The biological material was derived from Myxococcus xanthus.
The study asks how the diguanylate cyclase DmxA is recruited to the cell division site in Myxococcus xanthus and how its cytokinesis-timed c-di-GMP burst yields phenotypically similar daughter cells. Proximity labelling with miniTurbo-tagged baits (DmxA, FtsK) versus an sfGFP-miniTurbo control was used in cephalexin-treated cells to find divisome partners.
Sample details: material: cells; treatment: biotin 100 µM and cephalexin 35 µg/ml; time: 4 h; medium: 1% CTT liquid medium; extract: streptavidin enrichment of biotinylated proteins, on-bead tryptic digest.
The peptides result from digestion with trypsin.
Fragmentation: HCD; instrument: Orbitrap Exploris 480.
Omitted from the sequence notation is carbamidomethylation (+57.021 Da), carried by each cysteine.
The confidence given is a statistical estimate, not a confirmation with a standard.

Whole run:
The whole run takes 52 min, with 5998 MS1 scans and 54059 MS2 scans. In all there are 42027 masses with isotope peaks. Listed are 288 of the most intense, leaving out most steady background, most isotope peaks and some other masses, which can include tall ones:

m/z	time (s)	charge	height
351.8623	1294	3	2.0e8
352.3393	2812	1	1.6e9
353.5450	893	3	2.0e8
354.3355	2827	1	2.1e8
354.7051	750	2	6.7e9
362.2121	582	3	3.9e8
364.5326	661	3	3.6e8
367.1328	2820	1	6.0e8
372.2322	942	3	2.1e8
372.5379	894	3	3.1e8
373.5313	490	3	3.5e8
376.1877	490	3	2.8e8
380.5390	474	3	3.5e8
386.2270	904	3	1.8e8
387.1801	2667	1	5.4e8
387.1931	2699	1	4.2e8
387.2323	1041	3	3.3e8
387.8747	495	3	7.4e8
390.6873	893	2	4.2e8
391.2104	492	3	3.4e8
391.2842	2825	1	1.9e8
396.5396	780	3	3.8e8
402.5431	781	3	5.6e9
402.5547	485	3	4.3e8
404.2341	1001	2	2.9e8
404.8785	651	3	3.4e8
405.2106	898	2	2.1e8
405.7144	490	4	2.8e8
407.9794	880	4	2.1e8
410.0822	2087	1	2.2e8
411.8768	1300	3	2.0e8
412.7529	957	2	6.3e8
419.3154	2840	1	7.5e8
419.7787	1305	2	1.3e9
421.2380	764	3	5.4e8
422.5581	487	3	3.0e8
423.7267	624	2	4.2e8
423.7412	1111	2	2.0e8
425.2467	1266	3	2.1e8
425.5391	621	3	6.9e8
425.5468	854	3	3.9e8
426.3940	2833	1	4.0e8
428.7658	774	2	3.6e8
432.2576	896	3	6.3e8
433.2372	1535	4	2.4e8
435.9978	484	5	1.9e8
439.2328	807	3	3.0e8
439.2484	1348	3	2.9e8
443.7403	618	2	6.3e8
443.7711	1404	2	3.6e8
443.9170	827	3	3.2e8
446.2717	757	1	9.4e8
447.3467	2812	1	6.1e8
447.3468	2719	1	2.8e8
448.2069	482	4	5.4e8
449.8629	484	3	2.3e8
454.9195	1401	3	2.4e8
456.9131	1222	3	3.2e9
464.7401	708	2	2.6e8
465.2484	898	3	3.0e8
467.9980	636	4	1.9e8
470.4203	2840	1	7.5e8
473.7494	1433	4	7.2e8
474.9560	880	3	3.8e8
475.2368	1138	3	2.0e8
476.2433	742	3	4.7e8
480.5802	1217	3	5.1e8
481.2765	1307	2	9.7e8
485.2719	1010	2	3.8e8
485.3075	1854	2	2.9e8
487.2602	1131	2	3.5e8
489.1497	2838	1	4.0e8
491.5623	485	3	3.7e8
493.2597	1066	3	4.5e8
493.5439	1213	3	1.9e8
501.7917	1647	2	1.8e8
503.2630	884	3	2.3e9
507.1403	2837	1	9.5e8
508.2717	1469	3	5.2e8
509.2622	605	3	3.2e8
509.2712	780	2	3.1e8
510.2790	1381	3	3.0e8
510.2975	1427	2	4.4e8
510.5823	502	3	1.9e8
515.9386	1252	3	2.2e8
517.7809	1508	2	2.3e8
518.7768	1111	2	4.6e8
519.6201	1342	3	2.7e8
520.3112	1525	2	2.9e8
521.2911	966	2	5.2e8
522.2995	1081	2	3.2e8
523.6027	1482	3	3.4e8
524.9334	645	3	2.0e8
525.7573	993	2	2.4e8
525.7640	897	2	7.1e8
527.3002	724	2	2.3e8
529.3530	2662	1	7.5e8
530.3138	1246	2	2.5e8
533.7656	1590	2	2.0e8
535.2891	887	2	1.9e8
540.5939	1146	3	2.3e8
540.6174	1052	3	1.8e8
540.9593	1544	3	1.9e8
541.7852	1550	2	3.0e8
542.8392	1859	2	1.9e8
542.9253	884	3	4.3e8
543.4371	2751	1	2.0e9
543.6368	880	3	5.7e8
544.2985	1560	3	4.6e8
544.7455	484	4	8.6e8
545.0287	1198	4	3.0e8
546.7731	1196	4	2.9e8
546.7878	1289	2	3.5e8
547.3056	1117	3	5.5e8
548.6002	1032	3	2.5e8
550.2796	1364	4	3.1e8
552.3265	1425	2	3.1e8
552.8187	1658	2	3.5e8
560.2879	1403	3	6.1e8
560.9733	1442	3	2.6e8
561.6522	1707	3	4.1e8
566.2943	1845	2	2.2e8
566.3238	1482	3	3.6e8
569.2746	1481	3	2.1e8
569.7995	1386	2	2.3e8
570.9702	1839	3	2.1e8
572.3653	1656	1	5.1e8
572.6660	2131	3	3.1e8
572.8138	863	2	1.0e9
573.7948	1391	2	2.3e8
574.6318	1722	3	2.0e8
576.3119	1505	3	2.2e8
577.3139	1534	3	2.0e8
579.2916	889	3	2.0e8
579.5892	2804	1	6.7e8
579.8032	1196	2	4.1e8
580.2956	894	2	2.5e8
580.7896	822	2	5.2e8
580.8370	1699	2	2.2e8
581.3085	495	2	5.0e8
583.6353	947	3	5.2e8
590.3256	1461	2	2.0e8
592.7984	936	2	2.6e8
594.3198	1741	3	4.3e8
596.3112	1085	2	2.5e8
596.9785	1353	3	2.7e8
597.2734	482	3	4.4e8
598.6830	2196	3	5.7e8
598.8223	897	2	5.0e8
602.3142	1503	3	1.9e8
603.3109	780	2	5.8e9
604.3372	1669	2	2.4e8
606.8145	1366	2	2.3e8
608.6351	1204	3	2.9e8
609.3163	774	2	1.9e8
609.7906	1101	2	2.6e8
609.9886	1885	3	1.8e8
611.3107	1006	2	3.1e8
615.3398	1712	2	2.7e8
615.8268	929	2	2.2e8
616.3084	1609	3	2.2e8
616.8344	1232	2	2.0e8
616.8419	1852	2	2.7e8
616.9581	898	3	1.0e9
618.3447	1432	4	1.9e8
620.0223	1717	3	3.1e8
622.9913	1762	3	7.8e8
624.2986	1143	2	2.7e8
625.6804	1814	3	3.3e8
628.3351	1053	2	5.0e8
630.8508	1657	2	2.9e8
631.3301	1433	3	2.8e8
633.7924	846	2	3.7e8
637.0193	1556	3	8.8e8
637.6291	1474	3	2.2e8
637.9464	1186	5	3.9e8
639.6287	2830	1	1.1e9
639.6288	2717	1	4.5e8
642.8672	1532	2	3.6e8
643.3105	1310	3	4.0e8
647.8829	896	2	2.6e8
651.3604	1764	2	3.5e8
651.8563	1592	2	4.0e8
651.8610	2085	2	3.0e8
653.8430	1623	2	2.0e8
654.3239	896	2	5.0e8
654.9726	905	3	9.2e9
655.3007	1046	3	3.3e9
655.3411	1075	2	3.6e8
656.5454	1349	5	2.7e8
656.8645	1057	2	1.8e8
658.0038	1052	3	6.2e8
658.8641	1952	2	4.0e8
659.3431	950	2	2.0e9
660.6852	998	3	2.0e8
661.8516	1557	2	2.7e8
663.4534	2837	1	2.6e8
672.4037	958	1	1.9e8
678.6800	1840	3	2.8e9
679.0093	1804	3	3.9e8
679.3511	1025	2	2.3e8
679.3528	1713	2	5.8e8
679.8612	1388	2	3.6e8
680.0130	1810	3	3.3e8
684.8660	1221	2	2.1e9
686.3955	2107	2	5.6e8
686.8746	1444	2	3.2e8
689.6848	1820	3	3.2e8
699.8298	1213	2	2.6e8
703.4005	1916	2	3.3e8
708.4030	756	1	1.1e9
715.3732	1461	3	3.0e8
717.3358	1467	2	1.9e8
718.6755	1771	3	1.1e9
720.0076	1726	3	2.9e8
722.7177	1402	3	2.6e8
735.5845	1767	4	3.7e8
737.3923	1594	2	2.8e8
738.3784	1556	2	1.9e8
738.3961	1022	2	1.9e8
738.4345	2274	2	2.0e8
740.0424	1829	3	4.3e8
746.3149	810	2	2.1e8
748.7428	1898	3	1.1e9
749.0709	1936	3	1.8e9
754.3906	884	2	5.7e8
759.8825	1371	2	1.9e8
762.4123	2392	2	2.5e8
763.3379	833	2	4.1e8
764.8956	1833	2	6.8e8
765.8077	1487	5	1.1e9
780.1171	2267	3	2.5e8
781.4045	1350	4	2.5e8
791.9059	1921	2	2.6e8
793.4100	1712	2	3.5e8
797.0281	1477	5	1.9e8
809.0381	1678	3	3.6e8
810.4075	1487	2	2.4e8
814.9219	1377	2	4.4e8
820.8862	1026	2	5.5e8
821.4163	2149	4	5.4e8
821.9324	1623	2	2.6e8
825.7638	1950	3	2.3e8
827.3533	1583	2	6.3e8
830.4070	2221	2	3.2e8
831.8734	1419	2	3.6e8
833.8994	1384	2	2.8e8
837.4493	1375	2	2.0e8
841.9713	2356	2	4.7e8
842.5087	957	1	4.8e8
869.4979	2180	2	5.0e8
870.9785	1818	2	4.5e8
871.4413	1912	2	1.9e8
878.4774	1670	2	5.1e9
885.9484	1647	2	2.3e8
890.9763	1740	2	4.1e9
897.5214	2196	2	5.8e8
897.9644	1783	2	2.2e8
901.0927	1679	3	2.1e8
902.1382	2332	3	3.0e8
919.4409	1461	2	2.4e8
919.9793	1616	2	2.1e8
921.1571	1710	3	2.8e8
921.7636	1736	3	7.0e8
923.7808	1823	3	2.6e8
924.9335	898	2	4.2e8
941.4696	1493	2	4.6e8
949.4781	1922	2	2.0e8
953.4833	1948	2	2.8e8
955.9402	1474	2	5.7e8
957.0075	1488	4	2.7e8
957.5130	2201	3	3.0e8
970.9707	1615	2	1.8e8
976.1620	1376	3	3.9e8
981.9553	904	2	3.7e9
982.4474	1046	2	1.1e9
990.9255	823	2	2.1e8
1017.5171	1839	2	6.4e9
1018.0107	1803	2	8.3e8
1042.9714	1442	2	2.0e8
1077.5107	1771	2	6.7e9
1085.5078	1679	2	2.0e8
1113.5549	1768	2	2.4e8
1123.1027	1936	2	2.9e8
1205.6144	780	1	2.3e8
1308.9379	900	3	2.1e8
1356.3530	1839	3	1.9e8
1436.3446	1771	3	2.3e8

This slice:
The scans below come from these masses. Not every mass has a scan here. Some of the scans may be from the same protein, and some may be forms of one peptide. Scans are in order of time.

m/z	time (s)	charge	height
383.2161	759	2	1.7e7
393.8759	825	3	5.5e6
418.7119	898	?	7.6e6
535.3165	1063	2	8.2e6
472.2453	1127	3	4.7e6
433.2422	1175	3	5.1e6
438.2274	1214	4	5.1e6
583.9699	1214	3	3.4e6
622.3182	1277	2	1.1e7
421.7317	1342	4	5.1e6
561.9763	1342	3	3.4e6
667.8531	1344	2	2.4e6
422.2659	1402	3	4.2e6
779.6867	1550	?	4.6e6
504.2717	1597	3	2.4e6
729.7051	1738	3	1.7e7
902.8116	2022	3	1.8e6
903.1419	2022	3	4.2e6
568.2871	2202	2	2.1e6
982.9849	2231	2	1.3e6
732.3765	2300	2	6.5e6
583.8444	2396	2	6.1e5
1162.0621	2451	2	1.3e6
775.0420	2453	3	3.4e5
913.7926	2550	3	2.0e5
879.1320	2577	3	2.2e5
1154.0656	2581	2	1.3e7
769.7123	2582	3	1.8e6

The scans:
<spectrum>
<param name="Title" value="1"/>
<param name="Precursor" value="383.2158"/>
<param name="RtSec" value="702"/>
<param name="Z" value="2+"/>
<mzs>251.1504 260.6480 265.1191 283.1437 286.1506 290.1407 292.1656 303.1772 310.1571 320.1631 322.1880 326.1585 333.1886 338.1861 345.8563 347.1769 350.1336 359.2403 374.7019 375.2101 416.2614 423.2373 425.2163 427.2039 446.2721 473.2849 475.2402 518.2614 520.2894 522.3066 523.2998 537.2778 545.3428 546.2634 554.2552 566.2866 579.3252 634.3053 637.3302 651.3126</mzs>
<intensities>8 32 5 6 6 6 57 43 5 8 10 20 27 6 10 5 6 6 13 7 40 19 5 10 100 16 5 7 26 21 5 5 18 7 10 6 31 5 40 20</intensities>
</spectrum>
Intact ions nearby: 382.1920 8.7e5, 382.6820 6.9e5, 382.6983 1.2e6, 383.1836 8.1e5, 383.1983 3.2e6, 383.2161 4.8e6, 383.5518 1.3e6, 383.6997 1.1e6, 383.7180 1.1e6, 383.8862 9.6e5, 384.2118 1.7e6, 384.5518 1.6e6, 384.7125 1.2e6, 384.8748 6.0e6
Interpretation: none found

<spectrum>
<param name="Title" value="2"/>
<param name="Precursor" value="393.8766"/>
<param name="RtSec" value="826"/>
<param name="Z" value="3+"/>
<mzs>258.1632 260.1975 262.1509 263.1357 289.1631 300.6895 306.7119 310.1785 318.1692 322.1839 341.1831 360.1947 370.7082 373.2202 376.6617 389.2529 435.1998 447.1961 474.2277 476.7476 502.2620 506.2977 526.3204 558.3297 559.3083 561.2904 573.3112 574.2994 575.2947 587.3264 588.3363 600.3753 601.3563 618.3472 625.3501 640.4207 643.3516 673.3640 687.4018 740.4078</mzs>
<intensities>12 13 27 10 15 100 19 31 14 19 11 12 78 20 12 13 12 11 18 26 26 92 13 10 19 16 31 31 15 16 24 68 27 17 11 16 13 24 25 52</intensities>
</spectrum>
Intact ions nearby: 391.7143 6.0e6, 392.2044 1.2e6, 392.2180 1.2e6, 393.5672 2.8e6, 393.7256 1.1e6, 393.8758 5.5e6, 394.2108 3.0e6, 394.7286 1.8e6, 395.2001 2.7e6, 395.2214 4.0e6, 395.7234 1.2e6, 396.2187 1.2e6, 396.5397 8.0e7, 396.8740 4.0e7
Interpretation: NLPDPHPVYK - very strong
From: Lipoxygenase family protein (MXAN_1744, Q1DBH9)
Fragment ions: 310.18 y2 | 318.17 y8^3 | 322.18 y5^2 | 360.19 internal PVY | 370.71 y6^2 | 447.20 internal PDPH | 476.75 y8^2 | 506.30 y4 | 643.35 y5 | 740.41 y6

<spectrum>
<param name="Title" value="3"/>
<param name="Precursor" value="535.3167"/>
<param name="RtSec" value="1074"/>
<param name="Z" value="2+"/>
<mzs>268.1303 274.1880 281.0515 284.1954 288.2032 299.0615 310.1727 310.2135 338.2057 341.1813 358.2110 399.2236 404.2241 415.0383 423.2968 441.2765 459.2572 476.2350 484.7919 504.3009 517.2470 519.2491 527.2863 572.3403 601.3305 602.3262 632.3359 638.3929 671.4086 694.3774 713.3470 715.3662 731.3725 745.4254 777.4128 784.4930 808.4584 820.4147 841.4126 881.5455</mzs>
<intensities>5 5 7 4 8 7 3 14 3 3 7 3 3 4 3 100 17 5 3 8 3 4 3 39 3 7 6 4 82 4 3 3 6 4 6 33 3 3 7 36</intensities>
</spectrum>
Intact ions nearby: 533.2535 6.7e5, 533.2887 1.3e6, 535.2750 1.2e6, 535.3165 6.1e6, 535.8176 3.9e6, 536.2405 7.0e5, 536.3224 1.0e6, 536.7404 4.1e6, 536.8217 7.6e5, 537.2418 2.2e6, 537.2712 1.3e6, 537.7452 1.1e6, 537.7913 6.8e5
Interpretation: TSPLVLTNPK - very strong
From: Endoribonuclease L-PSP family protein (MXAN_1692, Q1DBM9)
Fragment ions: 268.13 b3-18 | 310.21 internal PLV | 341.18 y3-17 | 358.21 y3 | 399.22 b4 | 423.30 internal PLVL | 441.28 y8^2 | 459.26 y4 | 484.79 y9^2 | 572.34 y5 | 671.41 y6 | 784.49 y7 | 808.46 b8-18 | 881.55 y8
Likely co-fragmented peptide: EQKCDVVLIDTAGR (3+), giving 404.22 y4 | 519.25 y5 | 632.34 y6 | 745.43 y7

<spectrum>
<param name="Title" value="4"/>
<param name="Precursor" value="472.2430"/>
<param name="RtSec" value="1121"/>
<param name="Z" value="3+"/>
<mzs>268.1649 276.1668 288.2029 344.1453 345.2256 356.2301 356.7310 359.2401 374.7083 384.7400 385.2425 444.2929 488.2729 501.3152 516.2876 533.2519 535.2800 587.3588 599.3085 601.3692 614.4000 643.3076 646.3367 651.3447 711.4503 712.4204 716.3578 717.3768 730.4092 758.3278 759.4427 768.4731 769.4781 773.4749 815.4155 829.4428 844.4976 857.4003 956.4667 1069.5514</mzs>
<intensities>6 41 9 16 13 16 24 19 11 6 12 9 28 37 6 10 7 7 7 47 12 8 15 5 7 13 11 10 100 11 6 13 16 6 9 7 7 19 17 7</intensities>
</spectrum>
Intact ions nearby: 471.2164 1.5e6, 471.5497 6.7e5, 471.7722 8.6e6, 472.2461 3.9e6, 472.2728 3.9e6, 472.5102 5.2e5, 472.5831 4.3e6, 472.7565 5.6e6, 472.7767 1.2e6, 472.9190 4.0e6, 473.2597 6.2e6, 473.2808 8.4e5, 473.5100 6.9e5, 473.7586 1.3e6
Interpretation: LTMLVVDHTEEK - strong
From: Endoribonuclease L-PSP family protein (MXAN_1692, Q1DBM9)
Fragment ions: 535.28 y9^2 | 643.31 y5 | 758.33 y6 | 857.40 y7 | 956.47 y8 | 1069.55 y9
Likely co-fragmented peptide: SSGPLGVGLR (2+), giving 288.20 y2 | 345.23 y3 | 444.29 y4 | 501.32 y5 | 614.40 y6 | 711.45 y7 | 768.47 y8

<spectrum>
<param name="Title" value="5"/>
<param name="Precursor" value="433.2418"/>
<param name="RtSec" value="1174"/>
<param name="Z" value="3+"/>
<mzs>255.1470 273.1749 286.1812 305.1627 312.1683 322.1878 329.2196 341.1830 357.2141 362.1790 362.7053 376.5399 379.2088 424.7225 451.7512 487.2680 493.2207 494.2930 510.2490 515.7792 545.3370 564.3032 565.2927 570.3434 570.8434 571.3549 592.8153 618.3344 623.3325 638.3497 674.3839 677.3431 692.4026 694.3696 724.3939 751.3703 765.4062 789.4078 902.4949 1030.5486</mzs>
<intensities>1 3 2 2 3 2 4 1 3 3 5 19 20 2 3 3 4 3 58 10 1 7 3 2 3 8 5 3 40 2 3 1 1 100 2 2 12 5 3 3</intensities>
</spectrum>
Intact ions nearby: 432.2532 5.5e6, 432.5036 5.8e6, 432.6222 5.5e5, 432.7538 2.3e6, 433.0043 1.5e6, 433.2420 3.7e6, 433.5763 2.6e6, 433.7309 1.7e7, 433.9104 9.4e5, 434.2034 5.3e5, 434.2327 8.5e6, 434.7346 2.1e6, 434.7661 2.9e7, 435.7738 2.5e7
Interpretation: LGPGALDELKER - strong
From: DNA-directed DNA polymerase (BHS09_13475, A0AAE6KS87)
Fragment ions: 273.17 y4^2 | 376.54 y10^3 | 451.75 y7^2 | 487.27 y8^2 | 515.78 y9^2 | 545.34 y4 | 564.30 y10^2 | 592.82 y11^2 | 674.38 y5 | 789.41 y6 | 902.49 y7 | 1030.55 y9
Likely co-fragmented peptide: TAAIMGFR (2+), giving 322.19 y2 | 357.21 b4 | 379.21 y3 | 510.25 y4 | 623.33 y5 | 694.37 y6 | 765.41 y7

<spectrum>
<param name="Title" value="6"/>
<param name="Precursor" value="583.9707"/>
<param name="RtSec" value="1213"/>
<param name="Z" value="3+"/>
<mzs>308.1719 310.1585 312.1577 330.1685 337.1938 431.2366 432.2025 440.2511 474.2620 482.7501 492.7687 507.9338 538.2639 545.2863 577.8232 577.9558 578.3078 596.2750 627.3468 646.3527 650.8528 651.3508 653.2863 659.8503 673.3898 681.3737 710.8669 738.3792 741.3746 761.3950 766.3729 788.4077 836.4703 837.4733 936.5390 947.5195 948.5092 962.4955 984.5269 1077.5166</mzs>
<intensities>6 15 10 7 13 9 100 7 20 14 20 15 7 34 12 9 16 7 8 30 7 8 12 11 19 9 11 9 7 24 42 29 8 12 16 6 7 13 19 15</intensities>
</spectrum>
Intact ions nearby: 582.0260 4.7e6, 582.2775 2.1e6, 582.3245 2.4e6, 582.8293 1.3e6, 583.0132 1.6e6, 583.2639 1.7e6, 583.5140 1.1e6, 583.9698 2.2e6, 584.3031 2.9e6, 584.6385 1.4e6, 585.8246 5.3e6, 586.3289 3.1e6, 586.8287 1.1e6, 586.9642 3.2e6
Interpretation: DLTEHGLPVDKLPCR - very strong
From: Lipoxygenase family protein (MXAN_1744, Q1DBH9)
Fragment ions: 308.17 internal HGL | 312.16 b3-18 | 330.17 b3 | 337.19 y5^2 | 432.20 y3 | 440.25 internal PVDK | 492.77 y8^2 | 507.93 y13^3 | 545.29 y4 | 577.82 y10^2 | 577.96 precursor-18^3 | 596.28 b5 | 646.35 y11^2 | 650.85 b12-18^2 | 651.35 b12-17^2 | 653.29 b6 | 659.85 b12^2 | 673.39 y5 | 710.87 y12^2 | 738.38 a7 | 761.40 y13^2 | 766.37 b7 | 788.41 y6 | 962.50 b9 | 984.53 y8 | 1077.52 b10

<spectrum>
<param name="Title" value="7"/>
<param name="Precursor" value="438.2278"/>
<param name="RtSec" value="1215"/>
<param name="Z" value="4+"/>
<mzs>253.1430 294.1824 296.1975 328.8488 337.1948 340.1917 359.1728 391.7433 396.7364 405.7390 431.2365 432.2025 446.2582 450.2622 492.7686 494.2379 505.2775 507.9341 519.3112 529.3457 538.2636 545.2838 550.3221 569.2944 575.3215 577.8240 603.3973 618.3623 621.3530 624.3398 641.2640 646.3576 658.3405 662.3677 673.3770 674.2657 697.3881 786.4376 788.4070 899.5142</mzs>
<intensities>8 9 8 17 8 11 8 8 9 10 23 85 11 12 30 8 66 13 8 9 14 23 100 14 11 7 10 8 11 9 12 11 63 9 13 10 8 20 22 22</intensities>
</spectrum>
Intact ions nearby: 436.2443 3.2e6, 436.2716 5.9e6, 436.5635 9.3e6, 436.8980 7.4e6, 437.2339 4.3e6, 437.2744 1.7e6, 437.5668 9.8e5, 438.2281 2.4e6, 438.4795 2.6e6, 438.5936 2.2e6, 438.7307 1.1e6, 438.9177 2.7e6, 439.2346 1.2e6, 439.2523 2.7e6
Same neutral mass as scan 6, at another charge and at about the same time. The peaks in common include that scan's y4, y5, y5^2, y6, y8^2, y10^2, y11^2 and y13^3.
Interpretation: DLTEHGLPVDKLPCR - very strong
From: Lipoxygenase family protein (MXAN_1744, Q1DBH9)
Fragment ions: 328.85 y8^3 | 337.19 y5^2 | 431.24 y11^3 | 432.20 y3 | 492.77 y8^2 | 507.93 y13^3 | 545.28 y4 | 577.82 y10^2 | 646.36 y11^2 | 673.38 y5 | 788.41 y6
Likely co-fragmented peptide: TLSIIKPDGLEK (3+), giving 446.26 y4 | 658.34 y6 | 786.44 y7 | 899.51 y8

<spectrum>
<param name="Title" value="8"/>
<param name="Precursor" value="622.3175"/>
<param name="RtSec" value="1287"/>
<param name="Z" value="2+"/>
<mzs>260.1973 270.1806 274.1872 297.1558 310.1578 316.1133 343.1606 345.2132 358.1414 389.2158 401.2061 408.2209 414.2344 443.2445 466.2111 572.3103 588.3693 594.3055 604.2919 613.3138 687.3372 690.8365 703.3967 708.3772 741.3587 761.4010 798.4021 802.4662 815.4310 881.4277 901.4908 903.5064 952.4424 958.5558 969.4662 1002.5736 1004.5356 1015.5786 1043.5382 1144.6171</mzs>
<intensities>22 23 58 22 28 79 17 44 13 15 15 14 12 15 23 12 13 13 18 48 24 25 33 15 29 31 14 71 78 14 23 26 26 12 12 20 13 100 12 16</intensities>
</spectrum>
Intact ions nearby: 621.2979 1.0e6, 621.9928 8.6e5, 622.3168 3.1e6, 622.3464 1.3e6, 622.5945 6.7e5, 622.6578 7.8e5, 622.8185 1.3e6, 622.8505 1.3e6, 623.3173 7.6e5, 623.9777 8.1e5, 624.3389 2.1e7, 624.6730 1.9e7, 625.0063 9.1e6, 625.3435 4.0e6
Interpretation: AEDIPEMIPTK - strong
From: Lipoxygenase family protein (MXAN_1744, Q1DBH9)
Fragment ions: 316.11 b3 | 345.21 y3 | 358.14 internal PEM | 408.22 y7^2 | 572.31 y5-17 | 613.31 precursor-18^2 | 798.40 y7-17 | 815.43 y7 | 1043.54 y9
Likely co-fragmented peptide: VEGGVVDLNTLK (2+), giving 260.20 y2 | 343.16 b4 | 588.37 y5 | 703.40 y6 | 802.47 y7 | 958.56 y9 | 1015.58 y10 | 1144.62 y11

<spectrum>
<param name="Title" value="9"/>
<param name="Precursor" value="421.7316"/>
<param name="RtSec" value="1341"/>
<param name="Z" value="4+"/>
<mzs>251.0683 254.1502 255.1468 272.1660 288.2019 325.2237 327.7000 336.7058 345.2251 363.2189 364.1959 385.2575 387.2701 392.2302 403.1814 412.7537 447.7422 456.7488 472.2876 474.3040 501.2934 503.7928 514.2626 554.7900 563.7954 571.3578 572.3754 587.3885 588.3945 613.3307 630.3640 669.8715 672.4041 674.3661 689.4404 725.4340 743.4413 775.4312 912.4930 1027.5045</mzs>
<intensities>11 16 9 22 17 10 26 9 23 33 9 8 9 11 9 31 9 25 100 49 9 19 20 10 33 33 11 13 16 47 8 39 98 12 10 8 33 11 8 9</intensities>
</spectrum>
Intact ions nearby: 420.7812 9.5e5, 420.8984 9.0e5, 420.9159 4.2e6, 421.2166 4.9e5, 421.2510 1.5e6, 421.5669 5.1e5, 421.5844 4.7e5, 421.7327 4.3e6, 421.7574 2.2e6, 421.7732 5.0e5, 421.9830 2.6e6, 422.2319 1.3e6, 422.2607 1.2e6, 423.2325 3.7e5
Relative to scan 4, this peptide measures about 269.19 Da heavier. Shifted by that mass, divided by the ion's charge: that scan's y5 to 912.49 (y7 here), y6 to 1027.50 (y8 here), y9^2 to 669.87 (y11^2 here).
Interpretation: LTMLVVDHTEEKLR - very strong
From: Endoribonuclease L-PSP family protein (MXAN_1692, Q1DBM9)
Fragment ions: 288.20 y2 | 447.74 y7-18^2 | 456.75 y7^2 | 514.26 y8^2 | 554.79 y9-18^2 | 563.80 y9^2 | 613.33 y10^2 | 669.87 y11^2 | 775.43 y6 | 912.49 y7 | 1027.50 y8

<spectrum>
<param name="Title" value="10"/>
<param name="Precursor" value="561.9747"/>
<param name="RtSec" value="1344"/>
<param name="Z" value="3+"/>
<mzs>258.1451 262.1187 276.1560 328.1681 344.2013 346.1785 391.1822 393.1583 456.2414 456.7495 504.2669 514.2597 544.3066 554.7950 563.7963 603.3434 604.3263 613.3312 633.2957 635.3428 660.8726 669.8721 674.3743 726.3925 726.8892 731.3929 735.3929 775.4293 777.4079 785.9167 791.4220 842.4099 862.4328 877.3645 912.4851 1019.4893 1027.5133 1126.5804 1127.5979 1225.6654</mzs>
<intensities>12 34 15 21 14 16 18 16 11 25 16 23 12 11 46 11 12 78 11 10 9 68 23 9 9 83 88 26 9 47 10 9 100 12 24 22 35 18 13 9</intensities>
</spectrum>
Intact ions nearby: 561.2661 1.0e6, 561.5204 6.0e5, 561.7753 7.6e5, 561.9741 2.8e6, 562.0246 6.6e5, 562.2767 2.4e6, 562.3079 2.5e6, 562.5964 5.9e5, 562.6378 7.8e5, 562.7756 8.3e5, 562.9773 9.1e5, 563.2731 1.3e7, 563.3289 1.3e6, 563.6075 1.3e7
Same neutral mass as scan 9, in a different charge state and at about the same time. Recurring here: scan 9's y6, y7, y7^2, y8, y8^2, y9^2, y10^2 and y11^2.
Interpretation: LTMLVVDHTEEKLR - very strong
From: Endoribonuclease L-PSP family protein (MXAN_1692, Q1DBM9)
Fragment ions: 258.15 internal EK | 328.17 b3-18 | 344.20 internal MLV | 346.18 b3 | 456.75 y7^2 | 514.26 y8^2 | 554.80 y9-18^2 | 563.80 y9^2 | 604.33 y10-18^2 | 613.33 y10^2 | 660.87 y11-18^2 | 669.87 y11^2 | 674.37 y5 | 726.39 y12-18^2 | 726.89 y12-17^2 | 735.39 y12^2 | 775.43 y6 | 777.41 y13-17^2 | 785.92 y13^2 | 912.49 y7 | 1027.51 y8 | 1126.58 y9 | 1225.67 y10
Likely co-fragmented peptide: NFMGAVIDEK (2+), giving 262.12 b2 | 276.16 y2 | 391.18 y3 | 393.16 b3 | 504.27 y4 | 731.39 y7 | 862.43 y8

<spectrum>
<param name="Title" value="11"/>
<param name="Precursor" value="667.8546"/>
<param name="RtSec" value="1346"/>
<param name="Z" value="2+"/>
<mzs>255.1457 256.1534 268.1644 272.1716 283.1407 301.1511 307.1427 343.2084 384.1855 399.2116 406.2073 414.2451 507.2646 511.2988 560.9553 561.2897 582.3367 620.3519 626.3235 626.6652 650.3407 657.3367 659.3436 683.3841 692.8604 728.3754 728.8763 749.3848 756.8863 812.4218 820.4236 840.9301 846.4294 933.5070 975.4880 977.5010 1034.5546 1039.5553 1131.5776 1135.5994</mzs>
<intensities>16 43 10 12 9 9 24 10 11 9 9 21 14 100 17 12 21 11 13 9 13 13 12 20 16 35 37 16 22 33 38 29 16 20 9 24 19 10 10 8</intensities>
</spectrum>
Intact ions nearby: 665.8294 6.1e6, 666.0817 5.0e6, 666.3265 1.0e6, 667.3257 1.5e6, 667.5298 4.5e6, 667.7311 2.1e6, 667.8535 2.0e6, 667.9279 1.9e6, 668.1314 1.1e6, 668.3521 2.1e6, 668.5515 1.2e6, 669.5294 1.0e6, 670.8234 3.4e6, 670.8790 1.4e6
Interpretation: AGATTLAELTVCK - very strong
From: UDP-N-acetylglucosamine--N-acetylmuramyl-(pentapeptide) pyrophosphoryl-undecaprenol N-acetylglucosamine transferase (murG, Q1D0T0)
Fragment ions: 283.14 b4-18 | 301.15 b4 | 307.14 y2 | 384.19 b5-18 | 406.21 y3 | 507.26 y4 | 620.35 y5 | 659.34 precursor-17^2 | 749.38 y6 | 820.42 y7 | 933.51 y8 | 1034.55 y9 | 1135.60 y10

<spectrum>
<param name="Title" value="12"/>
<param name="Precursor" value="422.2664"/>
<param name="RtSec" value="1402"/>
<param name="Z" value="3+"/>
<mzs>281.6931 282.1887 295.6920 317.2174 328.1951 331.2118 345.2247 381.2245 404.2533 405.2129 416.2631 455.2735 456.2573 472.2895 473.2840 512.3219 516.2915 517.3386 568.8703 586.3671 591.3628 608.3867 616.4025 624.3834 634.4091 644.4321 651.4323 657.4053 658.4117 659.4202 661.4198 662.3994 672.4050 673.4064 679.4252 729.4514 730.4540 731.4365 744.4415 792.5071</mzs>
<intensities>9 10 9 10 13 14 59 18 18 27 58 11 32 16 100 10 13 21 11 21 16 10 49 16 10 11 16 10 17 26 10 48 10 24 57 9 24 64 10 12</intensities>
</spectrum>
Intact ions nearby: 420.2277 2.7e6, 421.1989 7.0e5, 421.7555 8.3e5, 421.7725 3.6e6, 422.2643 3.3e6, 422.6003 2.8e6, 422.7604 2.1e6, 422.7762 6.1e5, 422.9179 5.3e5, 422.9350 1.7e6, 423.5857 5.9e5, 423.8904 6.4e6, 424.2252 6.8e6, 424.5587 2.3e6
Interpretation: QLRPLAIQLGR - very strong
From: Lipoxygenase family protein (MXAN_1744, Q1DBH9)
Fragment ions: 295.69 b5-18^2 | 328.20 y3-17 | 331.21 b6-18^2 | 345.22 y3 | 381.22 b3-17 | 416.26 precursor-18^3 | 455.27 y4-18 | 456.26 y4-17 | 473.28 y4 | 512.32 y9^2 | 568.87 y10^2 | 586.37 y5 | 591.36 b5-17 | 608.39 b5 | 651.43 a6 | 657.41 y6 | 661.42 b6-18 | 662.40 b6-17 | 679.43 b6 | 792.51 b7

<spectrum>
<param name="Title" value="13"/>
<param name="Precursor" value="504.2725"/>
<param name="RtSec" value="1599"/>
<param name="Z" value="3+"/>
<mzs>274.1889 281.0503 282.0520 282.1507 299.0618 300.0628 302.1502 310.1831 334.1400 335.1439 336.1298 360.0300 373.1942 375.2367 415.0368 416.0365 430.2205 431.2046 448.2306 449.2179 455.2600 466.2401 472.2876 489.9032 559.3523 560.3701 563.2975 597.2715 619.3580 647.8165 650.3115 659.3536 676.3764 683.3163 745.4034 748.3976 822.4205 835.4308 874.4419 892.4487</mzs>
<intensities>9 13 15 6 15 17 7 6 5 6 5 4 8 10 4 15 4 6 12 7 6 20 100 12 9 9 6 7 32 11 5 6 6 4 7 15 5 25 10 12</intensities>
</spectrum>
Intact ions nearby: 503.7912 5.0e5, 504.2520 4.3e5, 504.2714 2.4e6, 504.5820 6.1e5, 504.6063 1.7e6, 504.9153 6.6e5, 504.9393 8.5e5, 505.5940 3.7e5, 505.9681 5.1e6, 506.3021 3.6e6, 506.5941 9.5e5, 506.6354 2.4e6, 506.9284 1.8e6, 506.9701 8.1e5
Interpretation: QHSLPLSEFPSLR - very strong
From: Sigma-54 dependent transcriptional regulator, Fis family (MXAN_1565, Q1DC06)
Fragment ions: 282.15 b5^2 | 310.18 y5^2 | 335.14 b3-18 | 336.13 b3-17 | 375.24 y3 | 448.23 b4-18 | 449.22 b4-17 | 455.26 y4-17 | 466.24 b4 | 472.29 y4 | 563.30 b5 | 619.36 y5 | 659.35 b6-17 | 676.38 b6 | 745.40 b7-18 | 748.40 y6 | 835.43 y7 | 874.44 b8-18 | 892.45 b8

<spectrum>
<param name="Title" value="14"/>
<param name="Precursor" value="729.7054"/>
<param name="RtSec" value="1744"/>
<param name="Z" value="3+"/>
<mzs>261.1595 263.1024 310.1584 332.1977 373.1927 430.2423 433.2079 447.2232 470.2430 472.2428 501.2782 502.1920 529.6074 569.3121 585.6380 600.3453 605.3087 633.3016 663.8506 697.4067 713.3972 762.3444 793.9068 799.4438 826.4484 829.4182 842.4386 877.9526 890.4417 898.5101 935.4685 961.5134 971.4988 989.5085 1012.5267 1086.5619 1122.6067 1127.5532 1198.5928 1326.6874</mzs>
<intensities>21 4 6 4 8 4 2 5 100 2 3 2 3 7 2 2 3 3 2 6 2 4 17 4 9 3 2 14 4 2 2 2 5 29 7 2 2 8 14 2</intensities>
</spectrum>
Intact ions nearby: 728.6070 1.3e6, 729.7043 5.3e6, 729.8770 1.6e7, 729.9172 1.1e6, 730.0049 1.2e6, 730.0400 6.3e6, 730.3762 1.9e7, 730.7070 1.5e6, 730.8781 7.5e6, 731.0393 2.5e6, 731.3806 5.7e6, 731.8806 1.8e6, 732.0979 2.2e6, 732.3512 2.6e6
Interpretation: GLFDPAPYGFSHVAQVAPGTR - very strong
From: Endoribonuclease L-PSP family protein (MXAN_1692, Q1DBM9)
Fragment ions: 430.24 y4 | 433.21 b4 | 501.28 y5 | 600.35 y6 | 663.85 y13^2 | 793.91 y15^2 | 799.44 y8 | 829.42 y16^2 | 877.95 y17^2 | 898.51 y9 | 935.47 y18^2 | 1122.61 y11 | 1326.69 y13

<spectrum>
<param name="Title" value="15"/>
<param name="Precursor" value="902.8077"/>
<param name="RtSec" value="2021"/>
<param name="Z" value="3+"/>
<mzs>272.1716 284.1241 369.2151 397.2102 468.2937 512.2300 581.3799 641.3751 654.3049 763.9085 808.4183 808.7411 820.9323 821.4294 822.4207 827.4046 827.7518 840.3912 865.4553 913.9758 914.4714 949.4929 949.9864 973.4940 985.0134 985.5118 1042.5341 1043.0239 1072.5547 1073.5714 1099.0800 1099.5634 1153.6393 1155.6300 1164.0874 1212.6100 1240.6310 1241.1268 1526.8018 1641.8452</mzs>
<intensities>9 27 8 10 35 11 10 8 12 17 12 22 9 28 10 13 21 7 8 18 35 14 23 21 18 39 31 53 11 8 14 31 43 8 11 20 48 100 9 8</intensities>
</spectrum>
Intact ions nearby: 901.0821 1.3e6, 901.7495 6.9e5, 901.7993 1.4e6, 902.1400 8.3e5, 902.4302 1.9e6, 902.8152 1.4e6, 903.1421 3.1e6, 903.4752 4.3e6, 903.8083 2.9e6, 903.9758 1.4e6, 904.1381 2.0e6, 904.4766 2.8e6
Interpretation: IIGPELDAAWNGGMKPTCTLIPVPR - very strong
From: Endoribonuclease L-PSP family protein (MXAN_1692, Q1DBM9)
Fragment ions: 272.17 y2 | 284.12 internal GPE | 397.21 internal IGPE | 468.29 y4 | 581.38 y5 | 641.38 y11^2 | 763.91 y14^2 | 808.42 y22^3 | 820.93 y15^2 | 913.98 y16^2 | 914.47 y16^2 M+1 | 949.49 y17^2 | 949.99 y17^2 M+1 | 985.01 y18^2 | 985.51 y18^2 M+1 | 1042.53 y19^2 | 1099.08 y20^2 | 1153.64 y10 | 1240.63 y23^2 | 1241.13 y23^2 M+1 | 1526.80 y14

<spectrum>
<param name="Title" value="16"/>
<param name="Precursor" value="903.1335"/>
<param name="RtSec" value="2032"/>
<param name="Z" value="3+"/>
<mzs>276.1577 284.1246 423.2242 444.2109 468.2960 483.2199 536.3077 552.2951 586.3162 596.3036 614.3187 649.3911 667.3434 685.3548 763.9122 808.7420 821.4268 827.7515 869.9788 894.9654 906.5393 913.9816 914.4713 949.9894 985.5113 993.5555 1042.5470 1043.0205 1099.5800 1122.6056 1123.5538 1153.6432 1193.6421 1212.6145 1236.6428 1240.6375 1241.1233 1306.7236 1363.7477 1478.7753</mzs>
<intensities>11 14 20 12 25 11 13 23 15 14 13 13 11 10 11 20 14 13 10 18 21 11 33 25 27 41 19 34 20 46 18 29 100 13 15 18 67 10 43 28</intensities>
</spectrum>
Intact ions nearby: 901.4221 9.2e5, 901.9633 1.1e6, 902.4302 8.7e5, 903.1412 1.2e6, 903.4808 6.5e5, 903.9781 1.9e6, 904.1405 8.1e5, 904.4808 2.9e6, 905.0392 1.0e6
Relative to scan 15, this peptide measures about 0.98 Da heavier. Shared peaks include that scan's y4, y10 and y14^2. Shifted by that mass, divided by the ion's charge: scan 15's y15^2 to 821.43, y16^2 to 914.47, y17^2 to 949.99, y18^2 to 985.51, y19^2 to 1043.02.
Interpretation: IIGPELDAAWN(+0.98)GGMKPTCTLIPVPR - strong
From: Endoribonuclease L-PSP family protein (MXAN_1692, Q1DBM9)
Fragment ions: 284.12 internal GPE | 468.30 y4 | 763.91 y14^2 | 808.74 y22^3 | 821.43 y15^2 | 827.75 y23^3 | 914.47 y16^2 | 949.99 y17^2 | 985.51 y18^2 | 1043.02 y19^2 | 1153.64 y10 | 1212.61 y22^2 | 1241.12 y23^2

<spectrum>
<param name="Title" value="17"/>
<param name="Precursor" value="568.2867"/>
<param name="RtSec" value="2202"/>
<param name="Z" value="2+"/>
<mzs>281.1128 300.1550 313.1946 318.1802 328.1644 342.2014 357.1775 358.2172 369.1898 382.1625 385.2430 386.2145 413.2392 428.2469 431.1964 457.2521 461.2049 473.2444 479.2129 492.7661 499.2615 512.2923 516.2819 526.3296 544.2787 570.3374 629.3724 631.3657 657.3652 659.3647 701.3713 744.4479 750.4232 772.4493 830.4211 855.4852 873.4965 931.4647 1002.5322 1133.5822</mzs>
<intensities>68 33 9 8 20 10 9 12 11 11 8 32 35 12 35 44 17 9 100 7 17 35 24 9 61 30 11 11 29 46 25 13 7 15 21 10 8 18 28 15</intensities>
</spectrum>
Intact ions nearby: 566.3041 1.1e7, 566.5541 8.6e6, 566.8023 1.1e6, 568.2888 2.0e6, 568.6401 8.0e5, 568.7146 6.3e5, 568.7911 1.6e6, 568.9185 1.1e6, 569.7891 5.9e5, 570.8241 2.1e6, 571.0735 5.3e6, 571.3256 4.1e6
Interpretation: MLADLIPTFD - very strong
From: NADH-quinone oxidoreductase subunit D (nuoD, Q1D8S7)
Fragment ions: 281.11 y2 | 300.16 internal LAD | 342.20 internal DLI | 382.16 y3 | 413.24 internal LADL | 431.20 b4 | 461.20 y4-18 | 479.21 y4 | 516.28 a5 | 544.28 b5 | 629.37 a6 | 657.37 b6 | 1002.53 b9

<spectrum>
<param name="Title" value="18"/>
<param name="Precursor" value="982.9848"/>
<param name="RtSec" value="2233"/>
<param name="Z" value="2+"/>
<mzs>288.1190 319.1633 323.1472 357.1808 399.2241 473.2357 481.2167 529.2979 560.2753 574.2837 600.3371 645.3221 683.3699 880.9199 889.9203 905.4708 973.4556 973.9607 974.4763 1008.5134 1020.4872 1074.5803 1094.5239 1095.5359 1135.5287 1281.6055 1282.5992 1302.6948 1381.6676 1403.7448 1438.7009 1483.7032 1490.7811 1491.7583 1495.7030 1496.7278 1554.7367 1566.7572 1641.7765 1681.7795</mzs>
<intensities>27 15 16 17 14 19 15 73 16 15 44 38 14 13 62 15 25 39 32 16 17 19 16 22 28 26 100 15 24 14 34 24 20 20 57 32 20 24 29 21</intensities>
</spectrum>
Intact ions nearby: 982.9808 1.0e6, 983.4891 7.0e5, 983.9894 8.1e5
Interpretation: GLLDAGGVFDDFIATGGPDK - very strong
From: Lipoxygenase family protein (MXAN_1744, Q1DBH9)
Fragment ions: 399.22 b4 | 473.24 y5 | 574.28 y6 | 645.32 y7 | 683.37 b8 | 905.47 y9 | 974.48 precursor-17^2 | 1020.49 y10 | 1135.53 y11 | 1282.60 y12 | 1381.67 y13 | 1438.70 y14 | 1495.70 y15 | 1566.76 y16 | 1681.78 y17
Likely co-fragmented peptide: NAHSATTWSGQYVGGAEAR (2+), giving 323.15 b3 | 481.22 b5 | 560.28 y6 | 1094.52 y11

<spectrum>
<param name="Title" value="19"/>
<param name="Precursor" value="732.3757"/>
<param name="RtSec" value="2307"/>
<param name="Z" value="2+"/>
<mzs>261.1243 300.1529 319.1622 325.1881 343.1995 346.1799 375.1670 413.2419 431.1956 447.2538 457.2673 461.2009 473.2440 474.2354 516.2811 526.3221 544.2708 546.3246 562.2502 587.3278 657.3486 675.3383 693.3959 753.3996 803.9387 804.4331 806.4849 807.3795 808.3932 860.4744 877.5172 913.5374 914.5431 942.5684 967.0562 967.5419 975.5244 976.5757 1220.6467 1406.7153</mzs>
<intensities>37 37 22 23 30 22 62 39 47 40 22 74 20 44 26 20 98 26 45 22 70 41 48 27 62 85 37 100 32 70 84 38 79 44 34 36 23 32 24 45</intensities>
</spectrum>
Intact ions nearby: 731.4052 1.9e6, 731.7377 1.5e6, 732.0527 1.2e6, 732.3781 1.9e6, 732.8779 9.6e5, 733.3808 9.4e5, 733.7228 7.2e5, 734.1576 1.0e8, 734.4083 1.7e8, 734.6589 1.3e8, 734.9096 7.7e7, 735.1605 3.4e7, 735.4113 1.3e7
Compared with scan 17, the neutral mass is about 328.18 Da heavier. Shared peaks include that scan's b4 and b5. Shifted by that mass: scan 17's y4 to 807.38 (y7 here).
Interpretation: MLADLIPTFDTIN - moderate
From: NADH-quinone oxidoreductase subunit D (nuoD, Q1D8S7), if the peptide is right
Fragment ions: 431.20 b4 | 516.28 a5 | 544.27 b5 | 807.38 y7

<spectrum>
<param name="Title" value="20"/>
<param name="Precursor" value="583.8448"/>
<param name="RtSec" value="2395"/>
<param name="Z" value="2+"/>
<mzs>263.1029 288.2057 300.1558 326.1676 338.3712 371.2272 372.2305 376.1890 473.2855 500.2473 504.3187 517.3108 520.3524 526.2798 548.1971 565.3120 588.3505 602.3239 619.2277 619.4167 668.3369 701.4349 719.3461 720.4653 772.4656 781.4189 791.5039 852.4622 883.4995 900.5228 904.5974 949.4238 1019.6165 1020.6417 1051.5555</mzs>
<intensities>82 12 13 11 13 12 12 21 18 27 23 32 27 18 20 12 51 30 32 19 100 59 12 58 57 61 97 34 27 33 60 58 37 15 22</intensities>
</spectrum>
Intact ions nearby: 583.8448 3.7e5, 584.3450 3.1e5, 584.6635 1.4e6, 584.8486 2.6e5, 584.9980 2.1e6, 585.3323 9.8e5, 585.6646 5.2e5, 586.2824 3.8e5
Interpretation: FDLATVFLLK - very strong
From: Sigma-54 dependent transcriptional regulator, Fis family (MXAN_1565, Q1DC06)
Fragment ions: 263.10 b2 | 300.16 internal DLA | 376.19 b3 | 520.35 y4 | 619.42 y5 | 720.47 y6 | 791.50 y7 | 904.60 y8 | 1019.62 y9
Likely co-fragmented peptide: RDDLPALAQALAQTLR (3+), giving 288.21 y2 | 500.25 b4 | 517.31 y4 | 588.35 y5 | 668.34 b6 | 701.43 y6 | 772.47 y7 | 781.42 b7 | 852.46 b8 | 900.52 y8 | 1051.56 b10

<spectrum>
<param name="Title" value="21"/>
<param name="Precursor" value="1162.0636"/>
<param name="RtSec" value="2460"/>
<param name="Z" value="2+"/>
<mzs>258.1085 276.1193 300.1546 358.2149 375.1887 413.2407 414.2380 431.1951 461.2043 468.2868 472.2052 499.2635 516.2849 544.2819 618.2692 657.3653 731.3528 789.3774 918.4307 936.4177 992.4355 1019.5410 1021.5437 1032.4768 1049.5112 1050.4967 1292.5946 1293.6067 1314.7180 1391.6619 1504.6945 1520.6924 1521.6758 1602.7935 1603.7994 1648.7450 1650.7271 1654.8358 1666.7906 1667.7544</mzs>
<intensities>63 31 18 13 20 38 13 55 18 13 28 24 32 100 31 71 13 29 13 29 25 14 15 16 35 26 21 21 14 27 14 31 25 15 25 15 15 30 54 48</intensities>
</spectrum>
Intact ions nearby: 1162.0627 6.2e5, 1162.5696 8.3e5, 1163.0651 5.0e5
Relative to scan 17, the neutral mass is about 1187.55 Da heavier. Recurring here: scan 17's b4, b5 and b6. Moved by the same mass: scan 17's y4 to 1666.79 (y15 here).
Interpretation: MLADLIPTFDTINM(+15.99)IGGEVEQ - strong
From: NADH-quinone oxidoreductase subunit D (nuoD, Q1D8S7)
Fragment ions: 258.11 y2-18 | 276.12 y2 | 300.15 internal LAD | 375.19 y3 | 413.24 internal LADL | 431.20 b4 | 461.20 internal PTFD | 516.28 a5 | 544.28 b5 | 618.27 y6 | 657.37 b6 | 731.35 y7 | 992.44 y9 | 1648.75 y15-18 | 1666.79 y15

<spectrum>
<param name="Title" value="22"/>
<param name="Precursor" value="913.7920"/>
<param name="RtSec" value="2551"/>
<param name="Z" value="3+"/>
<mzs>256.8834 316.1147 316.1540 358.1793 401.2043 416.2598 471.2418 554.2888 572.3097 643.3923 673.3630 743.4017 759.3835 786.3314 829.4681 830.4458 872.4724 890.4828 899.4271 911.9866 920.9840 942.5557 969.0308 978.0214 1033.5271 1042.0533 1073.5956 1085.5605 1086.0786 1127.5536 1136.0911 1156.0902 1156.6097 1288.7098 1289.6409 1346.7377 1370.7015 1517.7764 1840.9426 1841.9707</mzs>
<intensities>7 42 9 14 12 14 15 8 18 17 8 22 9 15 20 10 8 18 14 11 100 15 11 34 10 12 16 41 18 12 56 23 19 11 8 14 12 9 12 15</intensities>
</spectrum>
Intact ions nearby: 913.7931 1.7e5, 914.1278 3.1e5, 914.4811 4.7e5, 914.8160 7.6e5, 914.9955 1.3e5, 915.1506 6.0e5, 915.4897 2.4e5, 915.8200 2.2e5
Interpretation: no reliable match

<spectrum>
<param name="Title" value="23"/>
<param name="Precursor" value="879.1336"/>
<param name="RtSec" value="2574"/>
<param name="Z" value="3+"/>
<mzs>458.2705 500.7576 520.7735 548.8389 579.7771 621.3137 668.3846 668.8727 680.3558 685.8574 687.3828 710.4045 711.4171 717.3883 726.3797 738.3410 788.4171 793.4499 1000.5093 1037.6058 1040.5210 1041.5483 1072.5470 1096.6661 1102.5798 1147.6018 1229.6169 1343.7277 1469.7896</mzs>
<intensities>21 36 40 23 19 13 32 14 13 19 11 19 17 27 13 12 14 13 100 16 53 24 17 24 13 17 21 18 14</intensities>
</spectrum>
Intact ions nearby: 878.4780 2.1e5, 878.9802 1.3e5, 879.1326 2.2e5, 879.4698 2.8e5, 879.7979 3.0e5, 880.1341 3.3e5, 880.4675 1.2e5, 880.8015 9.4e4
Interpretation: GPDTLLILDVLNAAGTAPDAGTTPSVR - strong
From: Uncharacterized protein (BHS09_14995, A0AAE6KSD2)
Fragment ions: 458.27 y4 | 500.76 y10^2 | 710.40 b7 | 717.39 y7 | 788.42 y8 | 1000.51 y10 | 1037.61 b10 | 1229.62 y13

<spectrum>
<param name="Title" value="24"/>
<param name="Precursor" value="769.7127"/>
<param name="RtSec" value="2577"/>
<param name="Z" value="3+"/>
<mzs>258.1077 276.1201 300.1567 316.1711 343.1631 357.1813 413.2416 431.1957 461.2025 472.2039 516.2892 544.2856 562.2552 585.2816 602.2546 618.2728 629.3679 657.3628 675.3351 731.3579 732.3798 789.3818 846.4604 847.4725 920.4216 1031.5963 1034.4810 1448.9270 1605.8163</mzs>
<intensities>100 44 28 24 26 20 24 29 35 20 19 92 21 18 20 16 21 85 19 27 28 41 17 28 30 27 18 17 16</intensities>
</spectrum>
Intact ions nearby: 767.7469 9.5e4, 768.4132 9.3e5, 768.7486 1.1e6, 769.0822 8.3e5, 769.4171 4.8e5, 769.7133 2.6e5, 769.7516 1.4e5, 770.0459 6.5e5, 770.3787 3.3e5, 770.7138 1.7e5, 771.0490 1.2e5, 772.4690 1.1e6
Relative to scan 21, this peptide measures about 16.00 Da lighter. The peaks in common include that scan's b4, b5, b6, y2, y6 and y7.
Interpretation: MLADLIPTFDTINMIGGEVEQ - strong
From: NADH-quinone oxidoreductase subunit D (nuoD, Q1D8S7)
Fragment ions: 258.11 y2-18 | 276.12 y2 | 300.16 internal LAD | 316.17 b3 | 343.16 internal GGEV | 357.18 y3-18 | 413.24 internal LADL | 431.20 b4 | 461.20 internal PTFD | 516.29 a5 | 544.29 b5 | 562.26 internal PTFDT | 618.27 y6 | 629.37 a6 | 657.36 b6 | 675.34 internal PTFDTI | 731.36 y7

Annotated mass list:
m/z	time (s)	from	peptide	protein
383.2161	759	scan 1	no label	-
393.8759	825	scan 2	NLPDPHPVYK	Lipoxygenase family protein (Q1DBH9)
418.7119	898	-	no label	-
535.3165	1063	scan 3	TSPLVLTNPK	Endoribonuclease L-PSP family protein (Q1DBM9)
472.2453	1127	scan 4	LTMLVVDHTEEK	Endoribonuclease L-PSP family protein (Q1DBM9)
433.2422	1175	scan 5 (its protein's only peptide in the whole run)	LGPGALDELKER	DNA-directed DNA polymerase (A0AAE6KS87) (rests on one peptide)
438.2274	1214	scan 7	DLTEHGLPVDKLPCR	Lipoxygenase family protein (Q1DBH9)
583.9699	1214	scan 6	DLTEHGLPVDKLPCR	Lipoxygenase family protein (Q1DBH9)
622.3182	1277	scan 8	AEDIPEMIPTK	Lipoxygenase family protein (Q1DBH9)
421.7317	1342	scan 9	LTMLVVDHTEEKLR	Endoribonuclease L-PSP family protein (Q1DBM9)
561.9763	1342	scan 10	LTMLVVDHTEEKLR	Endoribonuclease L-PSP family protein (Q1DBM9)
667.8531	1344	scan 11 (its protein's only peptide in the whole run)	AGATTLAELTVCK	murG (rests on one peptide)
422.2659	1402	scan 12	QLRPLAIQLGR	Lipoxygenase family protein (Q1DBH9)
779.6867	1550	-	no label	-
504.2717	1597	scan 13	QHSLPLSEFPSLR	Sigma-54 dependent transcriptional regulator, Fis family (Q1DC06)
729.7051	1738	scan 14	GLFDPAPYGFSHVAQVAPGTR	Endoribonuclease L-PSP family protein (Q1DBM9)
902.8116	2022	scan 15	IIGPELDAAWNGGMKPTCTLIPVPR	Endoribonuclease L-PSP family protein (Q1DBM9)
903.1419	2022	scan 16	IIGPELDAAWN(+0.98)GGMKPTCTLIPVPR	Endoribonuclease L-PSP family protein (Q1DBM9)
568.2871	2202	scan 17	MLADLIPTFD	nuoD
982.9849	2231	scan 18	GLLDAGGVFDDFIATGGPDK	Lipoxygenase family protein (Q1DBH9)
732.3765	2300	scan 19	MLADLIPTFDTIN (uncertain)	nuoD, if the peptide is right
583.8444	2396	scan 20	FDLATVFLLK	Sigma-54 dependent transcriptional regulator, Fis family (Q1DC06)
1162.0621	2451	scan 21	MLADLIPTFDTINM(+15.99)IGGEVEQ	nuoD
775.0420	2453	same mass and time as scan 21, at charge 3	MLADLIPTFDTINM(+15.99)IGGEVEQ	nuoD
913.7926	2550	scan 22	no label	-
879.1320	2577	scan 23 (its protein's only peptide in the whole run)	GPDTLLILDVLNAAGTAPDAGTTPSVR	Uncharacterized protein (A0AAE6KSD2) (rests on one peptide)
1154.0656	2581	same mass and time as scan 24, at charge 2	MLADLIPTFDTINMIGGEVEQ	nuoD
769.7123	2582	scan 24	MLADLIPTFDTINMIGGEVEQ	nuoD

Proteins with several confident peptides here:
- Scans 2, 6, 7, 8, 12 and 18: 5 peptides of Lipoxygenase family protein (MXAN_1744, Q1DBH9). These scans cover residues 319-329, 384-393, 412-431, 512-526 and 583-593 of its 675 residues.
- Scans 3, 4, 9, 10, 14, 15 and 16: 5 peptides of Endoribonuclease L-PSP family protein (MXAN_1692, Q1DBM9). These scans cover residues 10-40 and 88-126 of its 144 residues.
- Scans 13 and 20: 2 peptides of Sigma-54 dependent transcriptional regulator, Fis family (MXAN_1565, Q1DC06). These scans cover residues 45-54 and 74-86 of its 531 residues.
- Scans 17, 21 and 24: 2 peptides of NADH-quinone oxidoreductase subunit D (nuoD, Q1D8S7). These scans cover residues 395-415 of its 415 residues. Scan 19 may belong here too.